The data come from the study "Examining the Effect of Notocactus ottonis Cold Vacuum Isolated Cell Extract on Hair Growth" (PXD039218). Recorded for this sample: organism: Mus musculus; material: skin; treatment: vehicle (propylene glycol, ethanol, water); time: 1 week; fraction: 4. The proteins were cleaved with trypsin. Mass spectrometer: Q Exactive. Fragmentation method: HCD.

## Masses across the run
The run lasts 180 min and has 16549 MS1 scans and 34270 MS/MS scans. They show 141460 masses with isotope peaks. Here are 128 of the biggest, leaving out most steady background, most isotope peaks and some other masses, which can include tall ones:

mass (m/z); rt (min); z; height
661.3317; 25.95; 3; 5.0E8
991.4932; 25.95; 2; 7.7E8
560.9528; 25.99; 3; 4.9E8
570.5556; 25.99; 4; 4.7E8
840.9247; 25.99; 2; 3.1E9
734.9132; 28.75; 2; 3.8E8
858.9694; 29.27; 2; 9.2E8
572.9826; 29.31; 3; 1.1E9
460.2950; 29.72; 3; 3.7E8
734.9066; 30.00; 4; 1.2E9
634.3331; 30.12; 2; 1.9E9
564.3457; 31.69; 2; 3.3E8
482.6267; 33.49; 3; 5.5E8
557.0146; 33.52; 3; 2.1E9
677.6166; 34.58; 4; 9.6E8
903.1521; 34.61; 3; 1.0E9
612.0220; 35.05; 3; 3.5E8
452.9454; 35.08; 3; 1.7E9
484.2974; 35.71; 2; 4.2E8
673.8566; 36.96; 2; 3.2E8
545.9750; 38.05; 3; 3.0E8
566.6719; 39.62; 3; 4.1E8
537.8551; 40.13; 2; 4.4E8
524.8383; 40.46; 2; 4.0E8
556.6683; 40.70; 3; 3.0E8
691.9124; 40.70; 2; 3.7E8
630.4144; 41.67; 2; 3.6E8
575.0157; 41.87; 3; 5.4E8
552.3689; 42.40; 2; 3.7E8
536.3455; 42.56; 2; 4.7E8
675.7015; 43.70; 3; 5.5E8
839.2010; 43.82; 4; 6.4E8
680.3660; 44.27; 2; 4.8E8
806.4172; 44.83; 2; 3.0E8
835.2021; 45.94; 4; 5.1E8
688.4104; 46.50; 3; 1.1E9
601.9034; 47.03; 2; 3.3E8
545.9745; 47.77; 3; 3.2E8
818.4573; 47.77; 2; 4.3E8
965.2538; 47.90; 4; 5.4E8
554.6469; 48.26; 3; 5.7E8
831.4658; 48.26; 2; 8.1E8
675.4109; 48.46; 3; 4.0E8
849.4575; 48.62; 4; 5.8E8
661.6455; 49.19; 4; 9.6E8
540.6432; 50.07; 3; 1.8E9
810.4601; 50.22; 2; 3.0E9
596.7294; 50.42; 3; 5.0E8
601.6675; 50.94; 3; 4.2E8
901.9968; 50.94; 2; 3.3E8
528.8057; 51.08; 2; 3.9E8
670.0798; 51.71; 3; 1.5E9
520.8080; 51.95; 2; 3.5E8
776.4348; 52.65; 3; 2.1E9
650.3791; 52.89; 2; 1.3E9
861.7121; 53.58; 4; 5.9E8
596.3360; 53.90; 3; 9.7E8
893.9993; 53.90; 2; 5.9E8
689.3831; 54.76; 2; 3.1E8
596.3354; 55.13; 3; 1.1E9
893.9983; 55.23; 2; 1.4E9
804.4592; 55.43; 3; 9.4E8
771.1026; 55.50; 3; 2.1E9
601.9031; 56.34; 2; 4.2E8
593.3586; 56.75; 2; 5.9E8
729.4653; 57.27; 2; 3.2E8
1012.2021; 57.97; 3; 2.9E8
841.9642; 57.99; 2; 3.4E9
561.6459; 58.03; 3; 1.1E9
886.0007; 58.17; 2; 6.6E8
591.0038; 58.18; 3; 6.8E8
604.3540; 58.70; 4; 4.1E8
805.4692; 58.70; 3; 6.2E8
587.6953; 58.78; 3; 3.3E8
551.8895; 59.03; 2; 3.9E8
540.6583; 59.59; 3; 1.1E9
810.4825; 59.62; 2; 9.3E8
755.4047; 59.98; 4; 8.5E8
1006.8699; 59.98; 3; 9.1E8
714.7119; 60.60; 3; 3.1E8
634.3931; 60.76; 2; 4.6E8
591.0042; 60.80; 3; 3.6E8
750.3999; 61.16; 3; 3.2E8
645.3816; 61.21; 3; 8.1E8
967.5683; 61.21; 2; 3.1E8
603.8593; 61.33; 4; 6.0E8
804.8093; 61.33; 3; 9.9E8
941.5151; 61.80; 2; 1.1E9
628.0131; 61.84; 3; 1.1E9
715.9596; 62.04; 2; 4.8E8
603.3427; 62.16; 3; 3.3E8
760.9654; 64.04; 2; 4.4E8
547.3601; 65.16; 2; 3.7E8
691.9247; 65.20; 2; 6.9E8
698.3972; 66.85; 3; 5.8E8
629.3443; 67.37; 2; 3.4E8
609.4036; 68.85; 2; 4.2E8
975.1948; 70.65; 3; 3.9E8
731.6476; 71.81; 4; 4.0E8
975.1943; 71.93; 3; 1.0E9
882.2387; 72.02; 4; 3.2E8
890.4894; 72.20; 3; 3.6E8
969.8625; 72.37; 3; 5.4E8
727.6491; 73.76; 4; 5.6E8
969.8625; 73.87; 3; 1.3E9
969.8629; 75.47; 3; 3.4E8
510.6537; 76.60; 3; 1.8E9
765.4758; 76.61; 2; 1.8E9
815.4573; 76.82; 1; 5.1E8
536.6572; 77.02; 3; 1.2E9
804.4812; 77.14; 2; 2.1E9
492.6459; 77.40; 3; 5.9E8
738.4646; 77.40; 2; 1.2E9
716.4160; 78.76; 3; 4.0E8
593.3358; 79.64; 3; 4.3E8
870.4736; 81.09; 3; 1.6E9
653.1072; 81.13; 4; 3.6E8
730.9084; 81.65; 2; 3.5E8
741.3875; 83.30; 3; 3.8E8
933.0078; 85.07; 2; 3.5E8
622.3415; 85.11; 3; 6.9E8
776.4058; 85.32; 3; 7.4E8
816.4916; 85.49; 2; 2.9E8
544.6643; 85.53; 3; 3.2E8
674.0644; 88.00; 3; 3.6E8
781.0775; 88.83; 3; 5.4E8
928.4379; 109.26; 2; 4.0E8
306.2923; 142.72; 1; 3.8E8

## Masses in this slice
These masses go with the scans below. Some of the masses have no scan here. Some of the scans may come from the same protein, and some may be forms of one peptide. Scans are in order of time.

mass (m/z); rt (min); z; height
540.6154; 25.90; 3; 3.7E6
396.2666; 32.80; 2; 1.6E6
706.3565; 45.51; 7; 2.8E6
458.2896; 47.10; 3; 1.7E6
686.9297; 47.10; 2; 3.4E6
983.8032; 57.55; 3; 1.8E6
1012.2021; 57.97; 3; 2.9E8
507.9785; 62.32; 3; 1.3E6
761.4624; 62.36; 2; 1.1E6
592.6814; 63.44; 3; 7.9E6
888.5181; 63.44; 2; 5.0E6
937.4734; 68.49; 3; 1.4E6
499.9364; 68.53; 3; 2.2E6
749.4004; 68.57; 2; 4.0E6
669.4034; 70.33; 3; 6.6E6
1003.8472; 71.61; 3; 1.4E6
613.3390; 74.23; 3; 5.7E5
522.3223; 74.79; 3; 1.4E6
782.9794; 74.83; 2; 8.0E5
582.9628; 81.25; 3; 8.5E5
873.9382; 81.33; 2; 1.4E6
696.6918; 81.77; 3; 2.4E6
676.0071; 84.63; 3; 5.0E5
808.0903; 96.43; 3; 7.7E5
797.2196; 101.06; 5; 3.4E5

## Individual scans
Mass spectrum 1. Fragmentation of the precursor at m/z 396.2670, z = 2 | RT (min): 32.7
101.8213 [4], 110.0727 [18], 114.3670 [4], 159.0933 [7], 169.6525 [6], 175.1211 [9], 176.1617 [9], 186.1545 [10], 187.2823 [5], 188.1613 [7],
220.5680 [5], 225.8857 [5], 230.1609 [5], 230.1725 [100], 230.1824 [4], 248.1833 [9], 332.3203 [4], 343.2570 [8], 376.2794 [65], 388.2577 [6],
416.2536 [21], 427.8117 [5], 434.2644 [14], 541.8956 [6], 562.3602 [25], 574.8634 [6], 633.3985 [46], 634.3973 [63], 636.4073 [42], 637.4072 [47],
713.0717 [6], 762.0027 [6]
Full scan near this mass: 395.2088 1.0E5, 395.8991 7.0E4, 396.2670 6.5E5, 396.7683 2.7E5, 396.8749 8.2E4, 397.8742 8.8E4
Assigned peaks: no ion series assigned
Putative peptide: no reliable match

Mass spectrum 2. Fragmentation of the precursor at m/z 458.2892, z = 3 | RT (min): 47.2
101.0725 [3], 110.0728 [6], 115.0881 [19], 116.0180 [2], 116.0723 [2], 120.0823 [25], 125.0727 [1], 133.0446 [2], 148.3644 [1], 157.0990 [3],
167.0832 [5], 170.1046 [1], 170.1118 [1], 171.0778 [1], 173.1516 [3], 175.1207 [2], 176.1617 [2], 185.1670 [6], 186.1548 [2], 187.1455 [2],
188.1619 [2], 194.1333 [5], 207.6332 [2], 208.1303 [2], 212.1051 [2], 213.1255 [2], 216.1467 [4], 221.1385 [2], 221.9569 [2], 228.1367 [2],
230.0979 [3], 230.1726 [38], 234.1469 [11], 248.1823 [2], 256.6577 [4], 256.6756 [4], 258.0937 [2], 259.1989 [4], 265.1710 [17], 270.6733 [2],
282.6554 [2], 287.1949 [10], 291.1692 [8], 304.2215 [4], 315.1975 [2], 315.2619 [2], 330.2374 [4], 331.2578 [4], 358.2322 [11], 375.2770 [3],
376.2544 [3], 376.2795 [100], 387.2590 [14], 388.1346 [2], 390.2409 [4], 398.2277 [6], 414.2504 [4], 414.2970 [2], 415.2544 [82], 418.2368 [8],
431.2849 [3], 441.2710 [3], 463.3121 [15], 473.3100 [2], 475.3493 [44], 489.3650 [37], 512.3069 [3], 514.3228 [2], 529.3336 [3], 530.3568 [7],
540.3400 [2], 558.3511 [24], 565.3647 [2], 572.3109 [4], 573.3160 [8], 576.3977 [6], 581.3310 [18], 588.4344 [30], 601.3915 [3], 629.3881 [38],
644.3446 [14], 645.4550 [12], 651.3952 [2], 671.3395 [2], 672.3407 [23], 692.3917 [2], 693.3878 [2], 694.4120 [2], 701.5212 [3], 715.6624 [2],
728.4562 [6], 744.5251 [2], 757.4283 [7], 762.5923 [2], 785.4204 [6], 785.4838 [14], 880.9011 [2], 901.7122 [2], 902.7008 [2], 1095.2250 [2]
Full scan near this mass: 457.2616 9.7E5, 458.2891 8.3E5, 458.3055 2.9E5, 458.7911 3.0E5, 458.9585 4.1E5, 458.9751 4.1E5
Assigned peaks:
mz,ion
376.2795,y1 +K[TMT6plex]
475.3493,y2 +V
588.4344,y3 +L
701.5212,y4 +I
287.1949,b1 +[TMT6plex]-G
415.2544,b2 +Q
512.3069,b3 +P
672.3407,b4 +C[Carbamidomethyl]
785.4204,b5 +I
398.2277,b2-NH3
259.1989,a1
387.2590,a2
644.3446,a4
757.4283,a5
101.0725,immonium Q
133.0446,immonium C(cam)
230.1726,tag ion
Putative peptide: [TMT6plex]-GQPC[Carbamidomethyl]ILVK[TMT6plex]
Certainty: confident
Close rivals: none
Source protein: Sodium/potassium-transporting ATPase subunit beta-3 (Atp1b3, P97370, Mus musculus)

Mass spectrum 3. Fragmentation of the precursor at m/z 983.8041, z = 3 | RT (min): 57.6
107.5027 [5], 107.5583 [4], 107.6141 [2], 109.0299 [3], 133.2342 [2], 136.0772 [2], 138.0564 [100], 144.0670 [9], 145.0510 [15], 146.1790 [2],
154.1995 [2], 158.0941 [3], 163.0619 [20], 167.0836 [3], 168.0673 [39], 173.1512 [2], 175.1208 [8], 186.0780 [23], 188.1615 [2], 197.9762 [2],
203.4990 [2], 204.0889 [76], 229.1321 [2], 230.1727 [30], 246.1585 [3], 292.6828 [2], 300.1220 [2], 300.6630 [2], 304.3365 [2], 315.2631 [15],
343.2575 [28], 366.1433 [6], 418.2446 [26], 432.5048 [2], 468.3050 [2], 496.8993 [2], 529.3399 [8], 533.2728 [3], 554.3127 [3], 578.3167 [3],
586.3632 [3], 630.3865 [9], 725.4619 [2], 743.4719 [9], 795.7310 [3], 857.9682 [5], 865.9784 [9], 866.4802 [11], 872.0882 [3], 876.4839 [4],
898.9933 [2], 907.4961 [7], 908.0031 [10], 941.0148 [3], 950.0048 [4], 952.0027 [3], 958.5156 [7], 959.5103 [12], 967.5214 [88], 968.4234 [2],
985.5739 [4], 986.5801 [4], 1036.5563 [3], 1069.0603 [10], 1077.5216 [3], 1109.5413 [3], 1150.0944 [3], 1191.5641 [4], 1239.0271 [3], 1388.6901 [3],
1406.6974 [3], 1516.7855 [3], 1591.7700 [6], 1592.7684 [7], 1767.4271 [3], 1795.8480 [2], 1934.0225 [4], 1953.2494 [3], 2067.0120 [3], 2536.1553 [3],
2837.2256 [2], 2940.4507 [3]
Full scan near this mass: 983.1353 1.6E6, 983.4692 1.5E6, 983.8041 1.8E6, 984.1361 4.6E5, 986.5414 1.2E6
Assigned peaks:
mz,ion
175.1208,y1 +R
246.1585,y2 +A
418.2446,y4 +TA
533.2728,y5 +D
343.2575,b1 +[TMT6plex]-I
529.3399,b2 +W
630.3865,b3 +T
743.4719,b4 +L
985.5739,b6 +NQ
158.0941,y1-NH3
229.1321,y2-NH3
725.4619,b4-H2O
315.2631,a1
138.0564,oxonium HexNAc fragment
144.0670,oxonium HexNAc fragment
168.0673,oxonium HexNAc-2H2O
186.0780,oxonium HexNAc-H2O
204.0889,oxonium HexNAc
366.1433,oxonium HexHexNAc
865.9784,Y0^2
967.5214,Y1^2
1069.0603,Y2^2
1150.0944,Y3^2
1934.0225,Y1
230.1727,tag ion
866.4802,Y0^2 iso1
986.5801,b6 iso1
Putative peptide: [TMT6plex]-IWTLNQVNDTAAR carrying about 1216 Da of N-glycan of unsettled composition, taking the precursor as the M+2 isotope peak
Certainty: probable
Close rivals: none
Source protein: Desmocollin-3 (Dsc3, P55850, Mus musculus)

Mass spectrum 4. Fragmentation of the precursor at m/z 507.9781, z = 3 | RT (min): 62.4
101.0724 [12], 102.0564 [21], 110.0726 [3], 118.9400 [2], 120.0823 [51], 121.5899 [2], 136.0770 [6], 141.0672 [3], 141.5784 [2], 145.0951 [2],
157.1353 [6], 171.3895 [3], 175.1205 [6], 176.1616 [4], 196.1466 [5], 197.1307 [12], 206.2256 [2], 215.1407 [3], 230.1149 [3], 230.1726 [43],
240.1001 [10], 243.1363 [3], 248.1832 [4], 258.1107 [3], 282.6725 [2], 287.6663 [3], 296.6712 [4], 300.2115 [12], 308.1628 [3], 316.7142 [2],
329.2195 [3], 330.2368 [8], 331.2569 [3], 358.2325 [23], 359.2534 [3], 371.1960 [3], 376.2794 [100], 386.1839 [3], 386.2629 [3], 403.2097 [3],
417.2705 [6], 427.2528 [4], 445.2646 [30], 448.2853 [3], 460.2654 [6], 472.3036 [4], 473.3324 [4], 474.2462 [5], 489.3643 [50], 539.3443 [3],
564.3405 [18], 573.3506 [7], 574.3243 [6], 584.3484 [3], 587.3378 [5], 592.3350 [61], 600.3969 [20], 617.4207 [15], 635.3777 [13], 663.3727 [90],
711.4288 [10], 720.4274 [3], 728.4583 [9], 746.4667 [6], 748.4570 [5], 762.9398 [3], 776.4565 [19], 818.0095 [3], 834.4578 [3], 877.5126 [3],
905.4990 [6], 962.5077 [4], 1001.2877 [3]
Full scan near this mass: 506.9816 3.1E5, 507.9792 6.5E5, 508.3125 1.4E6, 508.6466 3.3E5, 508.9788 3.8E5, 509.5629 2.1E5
Assigned peaks:
mz,ion
376.2794,y1 +K[TMT6plex]
489.3643,y2 +L
617.4207,y3 +Q
746.4667,y4 +E
358.2325,b1 +[TMT6plex]-Q
445.2646,b2 +S
592.3350,b3 +F
663.3727,b4 +A
776.4565,b5 +L
905.4990,b6 +E
359.2534,y1-NH3
600.3969,y3-NH3
728.4583,y4-H2O
427.2528,b2-H2O
574.3243,b3-H2O
330.2368,a1
417.2705,a2
564.3405,a3
635.3777,a4
748.4570,a5
215.1407,LE-CO internal
230.1149,EQ-CO internal
240.1001,EQ-H2O internal
243.1363,LE internal
258.1107,EQ internal
371.1960,LEQ internal
101.0724,immonium Q
102.0564,immonium E
120.0823,immonium F
230.1726,tag ion
Putative peptide: [TMT6plex]-QSFALEQLK[TMT6plex]
Certainty: confident
Close rivals: none
Source protein: Rho guanine nucleotide exchange factor 1 (Arhgef1, Q61210, Mus musculus)

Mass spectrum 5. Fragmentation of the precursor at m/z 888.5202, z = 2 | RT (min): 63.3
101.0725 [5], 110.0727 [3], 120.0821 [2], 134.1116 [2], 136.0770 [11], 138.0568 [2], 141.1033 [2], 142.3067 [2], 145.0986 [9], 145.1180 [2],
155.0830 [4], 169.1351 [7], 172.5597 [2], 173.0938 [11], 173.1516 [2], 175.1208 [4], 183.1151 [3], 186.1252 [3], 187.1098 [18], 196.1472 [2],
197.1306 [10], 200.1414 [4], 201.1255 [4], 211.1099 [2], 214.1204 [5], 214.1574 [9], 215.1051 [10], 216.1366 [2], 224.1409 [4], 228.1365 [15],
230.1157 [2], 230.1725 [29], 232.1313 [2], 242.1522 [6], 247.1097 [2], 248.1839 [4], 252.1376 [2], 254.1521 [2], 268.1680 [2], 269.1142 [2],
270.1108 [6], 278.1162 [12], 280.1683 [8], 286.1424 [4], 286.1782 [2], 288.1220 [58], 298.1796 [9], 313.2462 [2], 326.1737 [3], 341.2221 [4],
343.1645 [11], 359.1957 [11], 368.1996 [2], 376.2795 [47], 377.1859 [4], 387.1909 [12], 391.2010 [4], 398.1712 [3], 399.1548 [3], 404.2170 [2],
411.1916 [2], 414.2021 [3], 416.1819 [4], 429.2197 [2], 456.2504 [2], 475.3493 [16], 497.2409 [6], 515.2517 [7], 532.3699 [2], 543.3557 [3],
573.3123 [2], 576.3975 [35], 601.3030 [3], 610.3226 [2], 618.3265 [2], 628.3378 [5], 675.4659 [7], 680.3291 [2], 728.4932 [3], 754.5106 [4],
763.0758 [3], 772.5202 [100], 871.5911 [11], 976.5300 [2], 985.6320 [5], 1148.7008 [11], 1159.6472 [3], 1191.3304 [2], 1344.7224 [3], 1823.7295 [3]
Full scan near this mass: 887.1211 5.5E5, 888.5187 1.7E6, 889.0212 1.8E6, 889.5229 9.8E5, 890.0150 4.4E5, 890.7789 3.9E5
Assigned peaks:
mz,ion
376.2795,y1 +K[TMT6plex]
475.3493,y2 +V
576.3975,y3 +T
675.4659,y4 +V
772.5202,y5 +P
871.5911,y6 +V
985.6320,y7 +N
1148.7008,y8 +Y
173.0938,b2 +TA
288.1220,b3 +D
387.1909,b4 +V
515.2517,b5 +Q
628.3378,b6 +I
754.5106,y5-H2O
155.0830,b2-H2O
270.1108,b3-H2O
497.2409,b5-H2O
610.3226,b6-H2O
145.0986,a2
359.1957,a4
169.1351,VP-CO internal
183.1151,VT-H2O internal
186.1252,NV-CO internal
187.1098,DV-CO internal
197.1306,VP internal
200.1414,VQ-CO internal
201.1255,VT internal
214.1204,NV internal
214.1574,QI-CO internal
215.1051,DV internal
228.1365,VQ internal
242.1522,QI internal
278.1162,YN internal
280.1683,PVT-H2O internal
286.1424,ADV internal
298.1796,PVT internal
341.2221,VQI internal
343.1645,DVQ internal
377.1859,YNV internal
391.2010,IYN internal
414.2021,ADVQ internal
456.2504,DVQI internal
101.0725,immonium Q
136.0770,immonium Y
230.1725,tag ion
Putative peptide: TADVQIYNVPVTVK[TMT6plex]
Certainty: confident
Close rivals: none
Source protein: Desmocollin-3 (Dsc3, P55850, Mus musculus)

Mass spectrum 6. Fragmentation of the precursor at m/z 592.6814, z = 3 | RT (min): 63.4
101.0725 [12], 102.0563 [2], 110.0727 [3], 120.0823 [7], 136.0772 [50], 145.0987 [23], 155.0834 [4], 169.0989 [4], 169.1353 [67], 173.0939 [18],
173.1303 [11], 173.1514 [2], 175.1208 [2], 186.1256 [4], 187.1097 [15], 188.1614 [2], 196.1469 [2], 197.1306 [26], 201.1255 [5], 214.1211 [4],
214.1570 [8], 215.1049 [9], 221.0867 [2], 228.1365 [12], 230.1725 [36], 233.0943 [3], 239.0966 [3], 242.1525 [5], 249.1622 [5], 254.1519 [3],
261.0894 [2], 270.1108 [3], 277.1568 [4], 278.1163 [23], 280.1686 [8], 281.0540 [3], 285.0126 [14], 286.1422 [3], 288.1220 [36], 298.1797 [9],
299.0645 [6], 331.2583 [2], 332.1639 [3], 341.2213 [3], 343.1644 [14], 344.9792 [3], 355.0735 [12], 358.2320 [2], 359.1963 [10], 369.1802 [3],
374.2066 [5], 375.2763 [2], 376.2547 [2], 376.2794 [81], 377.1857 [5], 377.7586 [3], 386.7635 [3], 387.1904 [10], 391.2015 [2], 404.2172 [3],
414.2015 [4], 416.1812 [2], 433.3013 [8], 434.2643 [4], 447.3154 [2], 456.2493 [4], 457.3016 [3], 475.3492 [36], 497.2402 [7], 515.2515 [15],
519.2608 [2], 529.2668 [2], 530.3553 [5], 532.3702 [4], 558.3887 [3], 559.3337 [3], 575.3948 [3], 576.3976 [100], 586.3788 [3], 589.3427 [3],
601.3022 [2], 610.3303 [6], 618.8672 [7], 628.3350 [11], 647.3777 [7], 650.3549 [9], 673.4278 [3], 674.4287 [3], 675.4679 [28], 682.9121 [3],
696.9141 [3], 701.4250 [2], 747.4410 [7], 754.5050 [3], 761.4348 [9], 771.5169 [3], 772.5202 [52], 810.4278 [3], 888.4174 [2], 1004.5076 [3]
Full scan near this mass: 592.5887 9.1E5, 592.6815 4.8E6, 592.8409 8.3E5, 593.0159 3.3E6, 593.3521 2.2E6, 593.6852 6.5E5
The same neutral mass as scan 5, at another charge and at about the same time. Shared peaks include scan 5's b4, b5, b6, y1, y2, y3, y4 and y5.
Assigned peaks:
mz,ion
376.2794,y1 +K[TMT6plex]
475.3492,y2 +V
576.3976,y3 +T
675.4679,y4 +V
772.5202,y5 +P
386.7635,y5^2
173.0939,b2 +TA
288.1220,b3 +D
387.1904,b4 +V
515.2515,b5 +Q
628.3350,b6 +I
1004.5076,b9 +YNV
558.3887,y3-H2O
754.5050,y5-H2O
377.7586,y5-H2O^2
155.0834,b2-H2O
270.1108,b3-H2O
369.1802,b4-H2O
497.2402,b5-H2O
610.3303,b6-H2O
888.4174,b8-NH3
145.0987,a2
359.1963,a4
169.1353,VP-CO internal
173.1303,VT-CO internal
186.1256,NV-CO internal
187.1097,DV-CO internal
197.1306,VP internal
201.1255,VT internal
214.1211,NV internal
214.1570,QI-CO internal
215.1049,DV internal
228.1365,VQ internal
242.1525,QI internal
249.1622,IY-CO internal
277.1568,IY internal
278.1163,YN internal
280.1686,PVT-H2O internal
286.1422,ADV internal
298.1797,PVT internal
341.2213,VQI internal
343.1644,DVQ internal
377.1857,YNV internal
391.2015,IYN internal
414.2015,ADVQ internal
456.2493,DVQI internal
519.2608,QIYN internal
101.0725,immonium Q
136.0772,immonium Y
230.1725,tag ion
Putative peptide: TADVQIYNVPVTVK[TMT6plex]
Certainty: confident
Close rivals: none
Source protein: Desmocollin-3 (Dsc3, P55850, Mus musculus)

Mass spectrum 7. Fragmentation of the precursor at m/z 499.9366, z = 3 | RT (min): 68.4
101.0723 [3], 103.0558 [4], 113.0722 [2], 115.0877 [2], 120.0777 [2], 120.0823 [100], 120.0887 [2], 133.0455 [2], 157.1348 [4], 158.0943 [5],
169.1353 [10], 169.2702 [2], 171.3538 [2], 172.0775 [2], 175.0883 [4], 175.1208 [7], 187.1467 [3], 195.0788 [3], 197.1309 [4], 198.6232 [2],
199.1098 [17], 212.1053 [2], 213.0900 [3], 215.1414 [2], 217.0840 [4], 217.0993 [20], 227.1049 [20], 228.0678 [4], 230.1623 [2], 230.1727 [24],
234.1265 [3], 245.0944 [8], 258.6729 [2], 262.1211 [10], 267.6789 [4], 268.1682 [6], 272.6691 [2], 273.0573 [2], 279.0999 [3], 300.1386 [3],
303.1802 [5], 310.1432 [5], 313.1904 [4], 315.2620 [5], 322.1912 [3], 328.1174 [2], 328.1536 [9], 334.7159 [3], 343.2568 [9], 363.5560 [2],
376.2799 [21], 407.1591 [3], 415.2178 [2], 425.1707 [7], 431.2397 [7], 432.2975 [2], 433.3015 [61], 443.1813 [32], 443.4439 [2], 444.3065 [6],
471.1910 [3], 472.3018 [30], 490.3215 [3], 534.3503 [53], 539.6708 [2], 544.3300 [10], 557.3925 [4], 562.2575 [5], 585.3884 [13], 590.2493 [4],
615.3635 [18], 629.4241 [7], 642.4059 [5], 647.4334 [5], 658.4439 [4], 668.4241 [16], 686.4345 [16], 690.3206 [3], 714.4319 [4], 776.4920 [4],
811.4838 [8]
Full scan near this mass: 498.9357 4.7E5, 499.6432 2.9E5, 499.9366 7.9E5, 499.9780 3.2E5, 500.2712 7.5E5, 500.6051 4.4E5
Assigned peaks:
mz,ion
376.2799,y1 +K[TMT6plex]
433.3015,y2 +G
534.3503,y3 +T
267.6789,y3^2
343.2568,b1 +[TMT6plex]-L
258.6729,y3-H2O^2
315.2620,a1
120.0823,immonium F
230.1727,tag ion
Putative peptide: [TMT6plex]-LFDDDETGK[TMT6plex]
Certainty: probable
Close rivals: none
Source protein: Centrin-1 (Cetn1, P41209, Mus musculus) (or a close relative)

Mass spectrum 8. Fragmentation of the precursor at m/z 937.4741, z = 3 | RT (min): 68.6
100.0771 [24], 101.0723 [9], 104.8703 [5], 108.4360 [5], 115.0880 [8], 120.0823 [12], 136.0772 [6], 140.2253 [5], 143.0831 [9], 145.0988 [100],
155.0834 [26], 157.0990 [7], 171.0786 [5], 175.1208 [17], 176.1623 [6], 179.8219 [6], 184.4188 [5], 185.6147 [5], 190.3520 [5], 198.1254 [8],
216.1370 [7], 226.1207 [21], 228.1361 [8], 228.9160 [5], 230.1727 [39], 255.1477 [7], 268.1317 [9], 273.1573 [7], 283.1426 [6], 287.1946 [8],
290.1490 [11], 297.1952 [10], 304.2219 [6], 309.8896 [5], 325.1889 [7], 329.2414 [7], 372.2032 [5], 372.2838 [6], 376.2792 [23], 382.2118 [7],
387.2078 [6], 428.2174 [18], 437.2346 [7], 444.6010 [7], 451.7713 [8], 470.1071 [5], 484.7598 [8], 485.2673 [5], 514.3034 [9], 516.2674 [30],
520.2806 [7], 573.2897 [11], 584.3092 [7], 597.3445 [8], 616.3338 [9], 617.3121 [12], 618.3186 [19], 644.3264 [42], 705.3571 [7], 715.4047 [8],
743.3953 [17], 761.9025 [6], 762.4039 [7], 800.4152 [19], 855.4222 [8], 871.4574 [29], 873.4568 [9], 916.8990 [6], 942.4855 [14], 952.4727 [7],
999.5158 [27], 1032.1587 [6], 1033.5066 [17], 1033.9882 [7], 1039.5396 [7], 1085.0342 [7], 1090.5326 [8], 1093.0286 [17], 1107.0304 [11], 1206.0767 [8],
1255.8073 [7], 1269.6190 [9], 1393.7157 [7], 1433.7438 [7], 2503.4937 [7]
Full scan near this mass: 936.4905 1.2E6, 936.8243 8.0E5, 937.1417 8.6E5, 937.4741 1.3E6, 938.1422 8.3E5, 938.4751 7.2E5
Assigned peaks:
mz,ion
175.1208,y1 +R
290.1490,y2 +D
514.3034,b2 +[TMT6plex]-HF
855.4222,b5 +PED
428.2174,b5^2
484.7598,b6^2 +L
1039.5396,b7 +A
520.2806,b7^2
584.3092,b8^2 +Q
705.3571,b10^2 +QN
761.9025,b11^2 +L
101.0723,immonium Q
120.0823,immonium F
230.1727,tag ion
762.4039,b11^2 iso1
Putative peptide: [TMT6plex]-HFPEDLAQQNLIISN[Deamidated]TEAPGDDR
Certainty: likely
Close rivals: [TMT6plex]-HFPEDLAQQNLIISNTEAPGDDR isolated at M+1 - unlikely
Source protein: Desmocollin-3 (Dsc3, P55850, Mus musculus), if the peptide is right

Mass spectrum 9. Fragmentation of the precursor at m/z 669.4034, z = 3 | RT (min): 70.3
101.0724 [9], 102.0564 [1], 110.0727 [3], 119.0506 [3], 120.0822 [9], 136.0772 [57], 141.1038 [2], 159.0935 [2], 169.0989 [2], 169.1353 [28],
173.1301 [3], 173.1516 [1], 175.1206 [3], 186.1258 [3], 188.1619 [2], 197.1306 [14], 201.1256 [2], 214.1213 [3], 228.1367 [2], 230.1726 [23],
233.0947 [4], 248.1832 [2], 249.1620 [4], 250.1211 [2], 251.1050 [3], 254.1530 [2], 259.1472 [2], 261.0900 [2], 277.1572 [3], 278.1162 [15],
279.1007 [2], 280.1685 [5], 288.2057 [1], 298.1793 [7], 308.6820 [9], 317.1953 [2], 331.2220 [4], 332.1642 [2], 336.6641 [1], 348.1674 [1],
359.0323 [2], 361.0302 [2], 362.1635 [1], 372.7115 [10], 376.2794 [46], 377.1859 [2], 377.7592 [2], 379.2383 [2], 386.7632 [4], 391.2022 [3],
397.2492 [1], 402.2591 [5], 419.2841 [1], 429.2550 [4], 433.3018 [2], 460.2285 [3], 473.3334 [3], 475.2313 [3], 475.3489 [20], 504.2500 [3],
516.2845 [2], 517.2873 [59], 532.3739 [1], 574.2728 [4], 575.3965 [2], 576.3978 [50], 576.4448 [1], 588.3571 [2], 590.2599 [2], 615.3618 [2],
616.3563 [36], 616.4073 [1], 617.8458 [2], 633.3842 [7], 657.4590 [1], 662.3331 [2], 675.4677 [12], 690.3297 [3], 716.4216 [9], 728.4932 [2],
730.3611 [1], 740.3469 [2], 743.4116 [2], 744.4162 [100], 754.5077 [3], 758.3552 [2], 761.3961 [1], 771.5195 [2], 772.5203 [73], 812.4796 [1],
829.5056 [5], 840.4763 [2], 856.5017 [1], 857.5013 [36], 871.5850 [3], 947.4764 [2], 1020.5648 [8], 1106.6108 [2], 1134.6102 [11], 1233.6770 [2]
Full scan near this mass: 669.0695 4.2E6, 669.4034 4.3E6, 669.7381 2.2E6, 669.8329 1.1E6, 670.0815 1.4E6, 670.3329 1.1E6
Assigned peaks:
mz,ion
376.2794,y1 +K[TMT6plex]
475.3489,y2 +V
576.3978,y3 +T
675.4677,y4 +V
772.5203,y5 +P
386.7632,y5^2
871.5850,y6 +V
331.2220,b1 +[TMT6plex]-T
402.2591,b2 +A
517.2873,b3 +D
616.3563,b4 +V
744.4162,b5 +Q
857.5013,b6 +I
1020.5648,b7 +Y
1134.6102,b8 +N
1233.6770,b9 +V
657.4590,y4-H2O
754.5077,y5-H2O
377.7592,y5-H2O^2
840.4763,b6-NH3
588.3571,a4
716.4216,a5
829.5056,a6
1106.6108,a8
169.1353,VP-CO internal
173.1301,VT-CO internal
186.1258,NV-CO internal
197.1306,VP internal
201.1256,VT internal
214.1213,NV internal
228.1367,VQ internal
249.1620,IY-CO internal
250.1211,YN-CO internal
277.1572,IY internal
278.1162,YN internal
280.1685,PVT-H2O internal
298.1793,PVT internal
377.1859,YNV internal
391.2022,IYN internal
397.2492,VPVT internal
101.0724,immonium Q
136.0772,immonium Y
230.1726,tag ion
Putative peptide: [TMT6plex]-TADVQIYNVPVTVK[TMT6plex] isolated at M+1
Certainty: confident
Close rivals: none
Source protein: Desmocollin-3 (Dsc3, P55850, Mus musculus)

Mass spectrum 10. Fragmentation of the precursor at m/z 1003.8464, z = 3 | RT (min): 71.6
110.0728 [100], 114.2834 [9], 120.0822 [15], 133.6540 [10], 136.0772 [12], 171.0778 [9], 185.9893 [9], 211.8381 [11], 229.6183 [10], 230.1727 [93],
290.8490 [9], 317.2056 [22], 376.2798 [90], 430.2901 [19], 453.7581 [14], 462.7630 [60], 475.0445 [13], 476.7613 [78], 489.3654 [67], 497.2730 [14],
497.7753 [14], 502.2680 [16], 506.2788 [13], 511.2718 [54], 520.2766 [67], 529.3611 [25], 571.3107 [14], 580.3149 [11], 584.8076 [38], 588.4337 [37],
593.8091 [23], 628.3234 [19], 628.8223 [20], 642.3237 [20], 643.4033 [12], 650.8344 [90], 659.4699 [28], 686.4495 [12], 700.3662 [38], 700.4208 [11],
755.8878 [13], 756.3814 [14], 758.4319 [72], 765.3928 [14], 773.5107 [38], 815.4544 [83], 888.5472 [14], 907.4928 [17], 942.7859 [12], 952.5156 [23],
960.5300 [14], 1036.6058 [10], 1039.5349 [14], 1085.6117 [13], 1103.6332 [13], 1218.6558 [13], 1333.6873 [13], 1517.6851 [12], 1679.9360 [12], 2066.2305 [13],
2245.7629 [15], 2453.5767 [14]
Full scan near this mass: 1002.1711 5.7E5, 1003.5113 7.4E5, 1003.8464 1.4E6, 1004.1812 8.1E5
Assigned peaks: no ion series assigned
Putative peptide: no confident match

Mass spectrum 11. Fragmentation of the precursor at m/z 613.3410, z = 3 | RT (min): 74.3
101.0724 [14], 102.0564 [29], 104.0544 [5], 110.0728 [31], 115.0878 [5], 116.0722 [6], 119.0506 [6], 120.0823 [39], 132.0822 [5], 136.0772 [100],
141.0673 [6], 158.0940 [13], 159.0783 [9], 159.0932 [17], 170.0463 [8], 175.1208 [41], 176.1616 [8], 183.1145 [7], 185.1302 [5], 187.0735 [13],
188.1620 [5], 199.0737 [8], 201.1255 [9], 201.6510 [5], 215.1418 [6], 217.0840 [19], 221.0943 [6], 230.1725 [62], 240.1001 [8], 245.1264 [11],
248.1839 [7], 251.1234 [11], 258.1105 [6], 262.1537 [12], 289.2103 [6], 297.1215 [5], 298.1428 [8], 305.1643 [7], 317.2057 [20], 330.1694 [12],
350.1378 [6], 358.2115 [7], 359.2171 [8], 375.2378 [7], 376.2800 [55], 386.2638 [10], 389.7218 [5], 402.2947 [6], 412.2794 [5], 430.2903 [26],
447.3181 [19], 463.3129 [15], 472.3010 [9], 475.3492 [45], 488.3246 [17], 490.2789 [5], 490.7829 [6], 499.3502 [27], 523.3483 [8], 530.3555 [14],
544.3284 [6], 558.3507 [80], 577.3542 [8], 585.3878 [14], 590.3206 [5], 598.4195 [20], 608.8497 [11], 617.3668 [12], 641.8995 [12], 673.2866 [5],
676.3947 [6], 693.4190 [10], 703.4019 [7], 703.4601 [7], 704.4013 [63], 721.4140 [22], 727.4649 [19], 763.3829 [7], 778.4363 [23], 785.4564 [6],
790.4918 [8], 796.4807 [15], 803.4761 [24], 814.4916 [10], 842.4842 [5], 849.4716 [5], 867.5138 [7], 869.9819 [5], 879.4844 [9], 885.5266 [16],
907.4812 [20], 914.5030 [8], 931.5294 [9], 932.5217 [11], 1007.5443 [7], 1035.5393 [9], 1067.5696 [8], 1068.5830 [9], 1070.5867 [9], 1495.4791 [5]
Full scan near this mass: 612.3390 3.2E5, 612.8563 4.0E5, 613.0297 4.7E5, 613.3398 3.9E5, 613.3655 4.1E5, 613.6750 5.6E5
Assigned peaks:
mz,ion
175.1208,y1 +R
262.1537,y2 +S
375.2378,y3 +L
488.3246,y4 +I
617.3668,y5 +E
704.4013,y6 +S
803.4761,y7 +V
931.5294,y8 +Q
317.2057,b1 +[TMT6plex]-S
430.2903,b2 +L
558.3507,b3 +Q
721.4140,b4 +Y
778.4363,b5 +G
907.4812,b6 +E
1035.5393,b7 +Q
158.0940,y1-NH3
245.1264,y2-NH3
358.2115,y3-NH3
785.4564,y7-H2O
914.5030,y8-NH3
412.2794,b2-H2O
703.4019,b4-H2O
289.2103,a1
402.2947,a2
530.3555,a3
693.4190,a4
879.4844,a6
1007.5443,a7
330.1694,SEI internal
350.1378,YGE internal
101.0724,immonium Q
102.0564,immonium E
136.0772,immonium Y
230.1725,tag ion
Putative peptide: [TMT6plex]-SLQYGEQVSEILSR
Certainty: confident
Close rivals: none
Source protein: DnaJ heat shock protein family (Hsp40) member C13 (Dnajc13, D4AFX7, Mus musculus)
Probable second peptide in the scan: [TMT6plex]-GVIVESAYSDIVK[TMT6plex] (3+), giving y1 376.2800, b2 386.2638, y2 475.3492, b3 499.3502, b4 598.4195, y4 703.4601, b5 727.4649, y5 790.4918, b6 814.4916

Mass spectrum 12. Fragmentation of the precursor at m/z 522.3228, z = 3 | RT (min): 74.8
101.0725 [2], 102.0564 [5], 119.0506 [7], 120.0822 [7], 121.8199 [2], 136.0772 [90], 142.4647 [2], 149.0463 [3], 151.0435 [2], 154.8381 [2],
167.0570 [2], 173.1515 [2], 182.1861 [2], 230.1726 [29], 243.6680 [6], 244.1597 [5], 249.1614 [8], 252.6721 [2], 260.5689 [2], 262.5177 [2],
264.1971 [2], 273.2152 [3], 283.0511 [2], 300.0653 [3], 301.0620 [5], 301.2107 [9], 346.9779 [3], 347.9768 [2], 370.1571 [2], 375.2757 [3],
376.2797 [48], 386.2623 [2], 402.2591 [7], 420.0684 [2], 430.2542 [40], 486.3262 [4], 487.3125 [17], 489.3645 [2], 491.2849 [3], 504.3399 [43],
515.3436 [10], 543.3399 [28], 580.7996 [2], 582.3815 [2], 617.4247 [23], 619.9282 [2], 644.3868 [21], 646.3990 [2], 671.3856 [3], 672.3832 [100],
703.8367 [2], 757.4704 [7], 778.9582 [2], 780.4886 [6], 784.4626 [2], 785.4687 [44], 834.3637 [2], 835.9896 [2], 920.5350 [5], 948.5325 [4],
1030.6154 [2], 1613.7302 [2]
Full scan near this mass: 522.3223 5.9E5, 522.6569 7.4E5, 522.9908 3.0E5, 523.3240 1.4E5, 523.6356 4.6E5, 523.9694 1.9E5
Assigned peaks:
mz,ion
376.2797,y1 +K[TMT6plex]
504.3399,y2 +Q
252.6721,y2^2
617.4247,y3 +L
780.4886,y4 +Y
301.2107,b1 +[TMT6plex]-A
430.2542,b2 +E
543.3399,b3 +I
672.3832,b4 +E
785.4687,b5 +L
948.5325,b6 +Y
486.3262,y2-H2O
487.3125,y2-NH3
244.1597,y2-NH3^2
273.2152,a1
402.2591,a2
515.3436,a3
644.3868,a4
757.4704,a5
920.5350,a6
101.0725,immonium Q
102.0564,immonium E
136.0772,immonium Y
230.1726,tag ion
Putative peptide: [TMT6plex]-AEIELYLQK[TMT6plex]
Certainty: confident
Close rivals: none
Source protein: Peptidyl-prolyl cis-trans isomerase FKBP7 (Fkbp7, O54998, Mus musculus)

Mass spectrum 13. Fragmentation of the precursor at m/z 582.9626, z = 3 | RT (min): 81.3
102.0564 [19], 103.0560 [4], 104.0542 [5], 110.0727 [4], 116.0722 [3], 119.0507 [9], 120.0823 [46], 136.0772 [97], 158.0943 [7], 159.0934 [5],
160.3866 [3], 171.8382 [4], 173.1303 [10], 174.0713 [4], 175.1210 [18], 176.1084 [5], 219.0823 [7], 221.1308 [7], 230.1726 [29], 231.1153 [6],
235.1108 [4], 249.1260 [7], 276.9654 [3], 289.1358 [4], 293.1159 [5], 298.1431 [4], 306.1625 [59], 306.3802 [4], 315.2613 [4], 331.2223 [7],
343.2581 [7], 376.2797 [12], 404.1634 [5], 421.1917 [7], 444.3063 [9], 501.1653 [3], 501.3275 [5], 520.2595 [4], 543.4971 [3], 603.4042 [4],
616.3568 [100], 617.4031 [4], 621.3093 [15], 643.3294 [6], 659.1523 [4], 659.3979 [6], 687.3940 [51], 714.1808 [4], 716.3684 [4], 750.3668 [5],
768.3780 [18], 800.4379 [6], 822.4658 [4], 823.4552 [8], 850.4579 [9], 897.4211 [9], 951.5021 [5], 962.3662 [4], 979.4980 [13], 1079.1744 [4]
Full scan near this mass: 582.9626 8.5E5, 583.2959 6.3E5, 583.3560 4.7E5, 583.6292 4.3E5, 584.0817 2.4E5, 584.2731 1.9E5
Assigned peaks:
mz,ion
175.1210,y1 +R
306.1625,y2 +M
421.1917,y3 +D
520.2595,y4 +V
621.3093,y5 +T
768.3780,y6 +F
897.4211,y7 +E
331.2223,b1 +[TMT6plex]-T
444.3063,b2 +L
501.3275,b3 +G
616.3568,b4 +D
687.3940,b5 +A
850.4579,b6 +Y
979.4980,b7 +E
158.0943,y1-NH3
289.1358,y2-NH3
404.1634,y3-NH3
750.3668,y6-H2O
659.3979,a5
822.4658,a6
951.5021,a7
221.1308,FT-CO internal
231.1153,FT-H2O internal
235.1108,AY internal
249.1260,FT internal
293.1159,YE internal
102.0564,immonium E
104.0542,immonium M
120.0823,immonium F
136.0772,immonium Y
230.1726,tag ion
Putative peptide: [TMT6plex]-TLGDAYEFTVDMR
Certainty: confident
Close rivals: none
Source protein: Heat shock protein beta-7 (Hspb7, P35385, Mus musculus)

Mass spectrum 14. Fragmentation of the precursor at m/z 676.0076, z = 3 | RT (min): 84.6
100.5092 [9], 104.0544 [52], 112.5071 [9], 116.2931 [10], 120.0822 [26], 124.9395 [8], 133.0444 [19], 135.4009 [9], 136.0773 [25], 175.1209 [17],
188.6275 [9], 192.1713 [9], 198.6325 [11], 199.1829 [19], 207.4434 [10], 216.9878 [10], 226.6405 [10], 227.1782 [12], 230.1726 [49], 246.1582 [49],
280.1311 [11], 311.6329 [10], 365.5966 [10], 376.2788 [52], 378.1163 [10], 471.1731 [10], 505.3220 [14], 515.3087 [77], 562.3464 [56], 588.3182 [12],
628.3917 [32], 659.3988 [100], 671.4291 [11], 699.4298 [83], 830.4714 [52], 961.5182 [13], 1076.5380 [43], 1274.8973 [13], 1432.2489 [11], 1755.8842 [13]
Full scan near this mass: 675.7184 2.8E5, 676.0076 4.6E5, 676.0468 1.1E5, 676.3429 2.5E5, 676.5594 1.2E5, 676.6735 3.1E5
Assigned peaks:
mz,ion
376.2788,y1 +K[TMT6plex]
505.3220,y2 +E
562.3464,y3 +G
659.3988,y4 +P
515.3087,b3 +[TMT6plex]-GLD
628.3917,b4 +I
699.4298,b5 +A
830.4714,b6 +M
961.5182,b7 +M
1076.5380,b8 +D
378.1163,MMD internal
104.0544,immonium M
133.0444,immonium C(cam)
230.1726,tag ion
Putative peptide: [TMT6plex]-GLDIAMMDMC[Carbamidomethyl]PGEK[TMT6plex]
Certainty: confident
Close rivals: none
Source protein: Peptidyl-prolyl cis-trans isomerase FKBP7 (Fkbp7, O54998, Mus musculus)

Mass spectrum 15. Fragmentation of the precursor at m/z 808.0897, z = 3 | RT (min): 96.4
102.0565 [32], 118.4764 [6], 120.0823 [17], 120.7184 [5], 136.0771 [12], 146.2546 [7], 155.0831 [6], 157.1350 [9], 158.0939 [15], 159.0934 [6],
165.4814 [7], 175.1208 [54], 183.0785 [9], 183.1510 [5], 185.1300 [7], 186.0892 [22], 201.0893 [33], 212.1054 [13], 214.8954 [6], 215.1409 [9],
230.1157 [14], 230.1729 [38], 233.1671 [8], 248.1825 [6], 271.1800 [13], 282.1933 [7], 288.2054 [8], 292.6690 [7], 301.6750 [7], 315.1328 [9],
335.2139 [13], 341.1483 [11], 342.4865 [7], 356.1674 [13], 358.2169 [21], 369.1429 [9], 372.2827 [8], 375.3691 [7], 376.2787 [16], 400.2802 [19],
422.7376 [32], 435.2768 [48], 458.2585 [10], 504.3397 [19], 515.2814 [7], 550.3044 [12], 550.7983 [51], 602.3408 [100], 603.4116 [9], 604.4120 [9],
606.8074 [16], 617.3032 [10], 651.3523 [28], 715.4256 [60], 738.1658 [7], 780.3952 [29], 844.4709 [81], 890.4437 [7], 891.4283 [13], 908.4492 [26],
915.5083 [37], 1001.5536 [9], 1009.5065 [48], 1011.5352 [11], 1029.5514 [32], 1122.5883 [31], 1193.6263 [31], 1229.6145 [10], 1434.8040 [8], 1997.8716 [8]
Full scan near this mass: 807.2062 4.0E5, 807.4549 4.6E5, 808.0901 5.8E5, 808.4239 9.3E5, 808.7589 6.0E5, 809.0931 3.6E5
Assigned peaks: no ion series assigned
Putative peptide: not identified

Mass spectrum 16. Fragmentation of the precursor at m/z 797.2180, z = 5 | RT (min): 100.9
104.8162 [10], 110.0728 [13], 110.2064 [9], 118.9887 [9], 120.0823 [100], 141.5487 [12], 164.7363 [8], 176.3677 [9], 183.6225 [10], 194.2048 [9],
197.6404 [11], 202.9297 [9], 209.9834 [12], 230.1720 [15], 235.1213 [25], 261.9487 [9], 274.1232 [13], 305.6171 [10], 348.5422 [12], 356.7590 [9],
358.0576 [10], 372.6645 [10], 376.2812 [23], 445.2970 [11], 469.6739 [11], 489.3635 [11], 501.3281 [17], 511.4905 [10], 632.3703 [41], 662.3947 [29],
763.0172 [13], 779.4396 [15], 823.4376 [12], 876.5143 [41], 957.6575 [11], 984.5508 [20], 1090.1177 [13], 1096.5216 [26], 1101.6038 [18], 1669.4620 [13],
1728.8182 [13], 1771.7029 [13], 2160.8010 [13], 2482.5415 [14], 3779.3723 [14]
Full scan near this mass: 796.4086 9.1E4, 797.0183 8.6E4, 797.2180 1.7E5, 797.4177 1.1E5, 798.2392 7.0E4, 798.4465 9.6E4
Assigned peaks:
mz,ion
376.2812,y1 +K[TMT6plex]
489.3635,y2 +I
662.3947,y11^2
876.5143,y15^2
984.5508,y17^2 +SE
1101.6038,y19^2 +PH
501.3281,b3 +[TMT6plex]-ALS
632.3703,b4 +M
779.4396,b5 +F
1096.5216,b8 +SDD
235.1213,PH internal
110.0728,immonium H
120.0823,immonium F
230.1720,tag ion
Putative peptide: [TMT6plex]-ALSMFSDDFGSFMLPHSEPLAFPARPGGQGNIK[TMT6plex] isolated at M+2
Certainty: probable
Close rivals: none
Source protein: Heat shock protein beta-7 (Hspb7, P35385, Mus musculus)

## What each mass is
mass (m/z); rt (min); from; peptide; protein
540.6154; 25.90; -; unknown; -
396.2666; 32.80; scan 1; unknown; -
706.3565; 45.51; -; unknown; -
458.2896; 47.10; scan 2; [TMT6plex]-GQPC[Carbamidomethyl]ILVK[TMT6plex]; Atp1b3
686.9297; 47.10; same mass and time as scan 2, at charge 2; [TMT6plex]-GQPC[Carbamidomethyl]ILVK[TMT6plex]; Atp1b3
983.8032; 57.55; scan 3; [TMT6plex]-IWTLNQVNDTAAR with an N-glycan of about 1216 Da, composition not settled, taking the precursor as the M+2 isotope peak; Dsc3
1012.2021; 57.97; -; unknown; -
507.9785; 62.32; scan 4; [TMT6plex]-QSFALEQLK[TMT6plex]; Arhgef1
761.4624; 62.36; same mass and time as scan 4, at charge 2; [TMT6plex]-QSFALEQLK[TMT6plex]; Arhgef1
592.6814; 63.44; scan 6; TADVQIYNVPVTVK[TMT6plex]; Dsc3
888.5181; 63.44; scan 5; TADVQIYNVPVTVK[TMT6plex]; Dsc3
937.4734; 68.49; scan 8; [TMT6plex]-HFPEDLAQQNLIISN[Deamidated]TEAPGDDR (uncertain); Dsc3, if the peptide is right
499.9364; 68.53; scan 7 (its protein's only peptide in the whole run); [TMT6plex]-LFDDDETGK[TMT6plex]; Cetn1 (or a close relative) (rests on one peptide)
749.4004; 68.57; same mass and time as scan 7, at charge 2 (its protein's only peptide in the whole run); [TMT6plex]-LFDDDETGK[TMT6plex]; Cetn1 (or a close relative) (rests on one peptide)
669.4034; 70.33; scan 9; [TMT6plex]-TADVQIYNVPVTVK[TMT6plex] isolated at M+1; Dsc3
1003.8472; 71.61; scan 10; unknown; -
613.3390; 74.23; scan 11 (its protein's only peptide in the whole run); [TMT6plex]-SLQYGEQVSEILSR; Dnajc13 (rests on one peptide)
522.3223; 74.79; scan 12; [TMT6plex]-AEIELYLQK[TMT6plex]; Fkbp7
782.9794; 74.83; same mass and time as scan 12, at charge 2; [TMT6plex]-AEIELYLQK[TMT6plex]; Fkbp7
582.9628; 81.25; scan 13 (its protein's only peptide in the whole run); [TMT6plex]-TLGDAYEFTVDMR; Hspb7 (rests on one peptide)
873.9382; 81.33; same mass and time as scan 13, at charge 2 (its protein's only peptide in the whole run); [TMT6plex]-TLGDAYEFTVDMR; Hspb7 (rests on one peptide)
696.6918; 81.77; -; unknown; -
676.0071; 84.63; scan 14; [TMT6plex]-GLDIAMMDMC[Carbamidomethyl]PGEK[TMT6plex]; Fkbp7
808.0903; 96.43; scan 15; unknown; -
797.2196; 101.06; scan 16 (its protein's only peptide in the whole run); [TMT6plex]-ALSMFSDDFGSFMLPHSEPLAFPARPGGQGNIK[TMT6plex] isolated at M+2; Hspb7 (rests on one peptide)

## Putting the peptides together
- Scans 3, 5, 6 and 9: 2 peptides of Desmocollin-3 (Dsc3, P55850, Mus musculus). These scans cover residues 623-635 and 641-654 of its 896 residues. Scan 8 may belong here too.
- Scans 12 and 14: 2 peptides of Peptidyl-prolyl cis-trans isomerase FKBP7 (Fkbp7, O54998, Mus musculus). These scans cover residues 91-104 and 164-172 of its 218 residues.
- Scans 13 and 16: 2 peptides of Heat shock protein beta-7 (Hspb7, P35385, Mus musculus). These scans cover residues 43-88 of its 169 residues.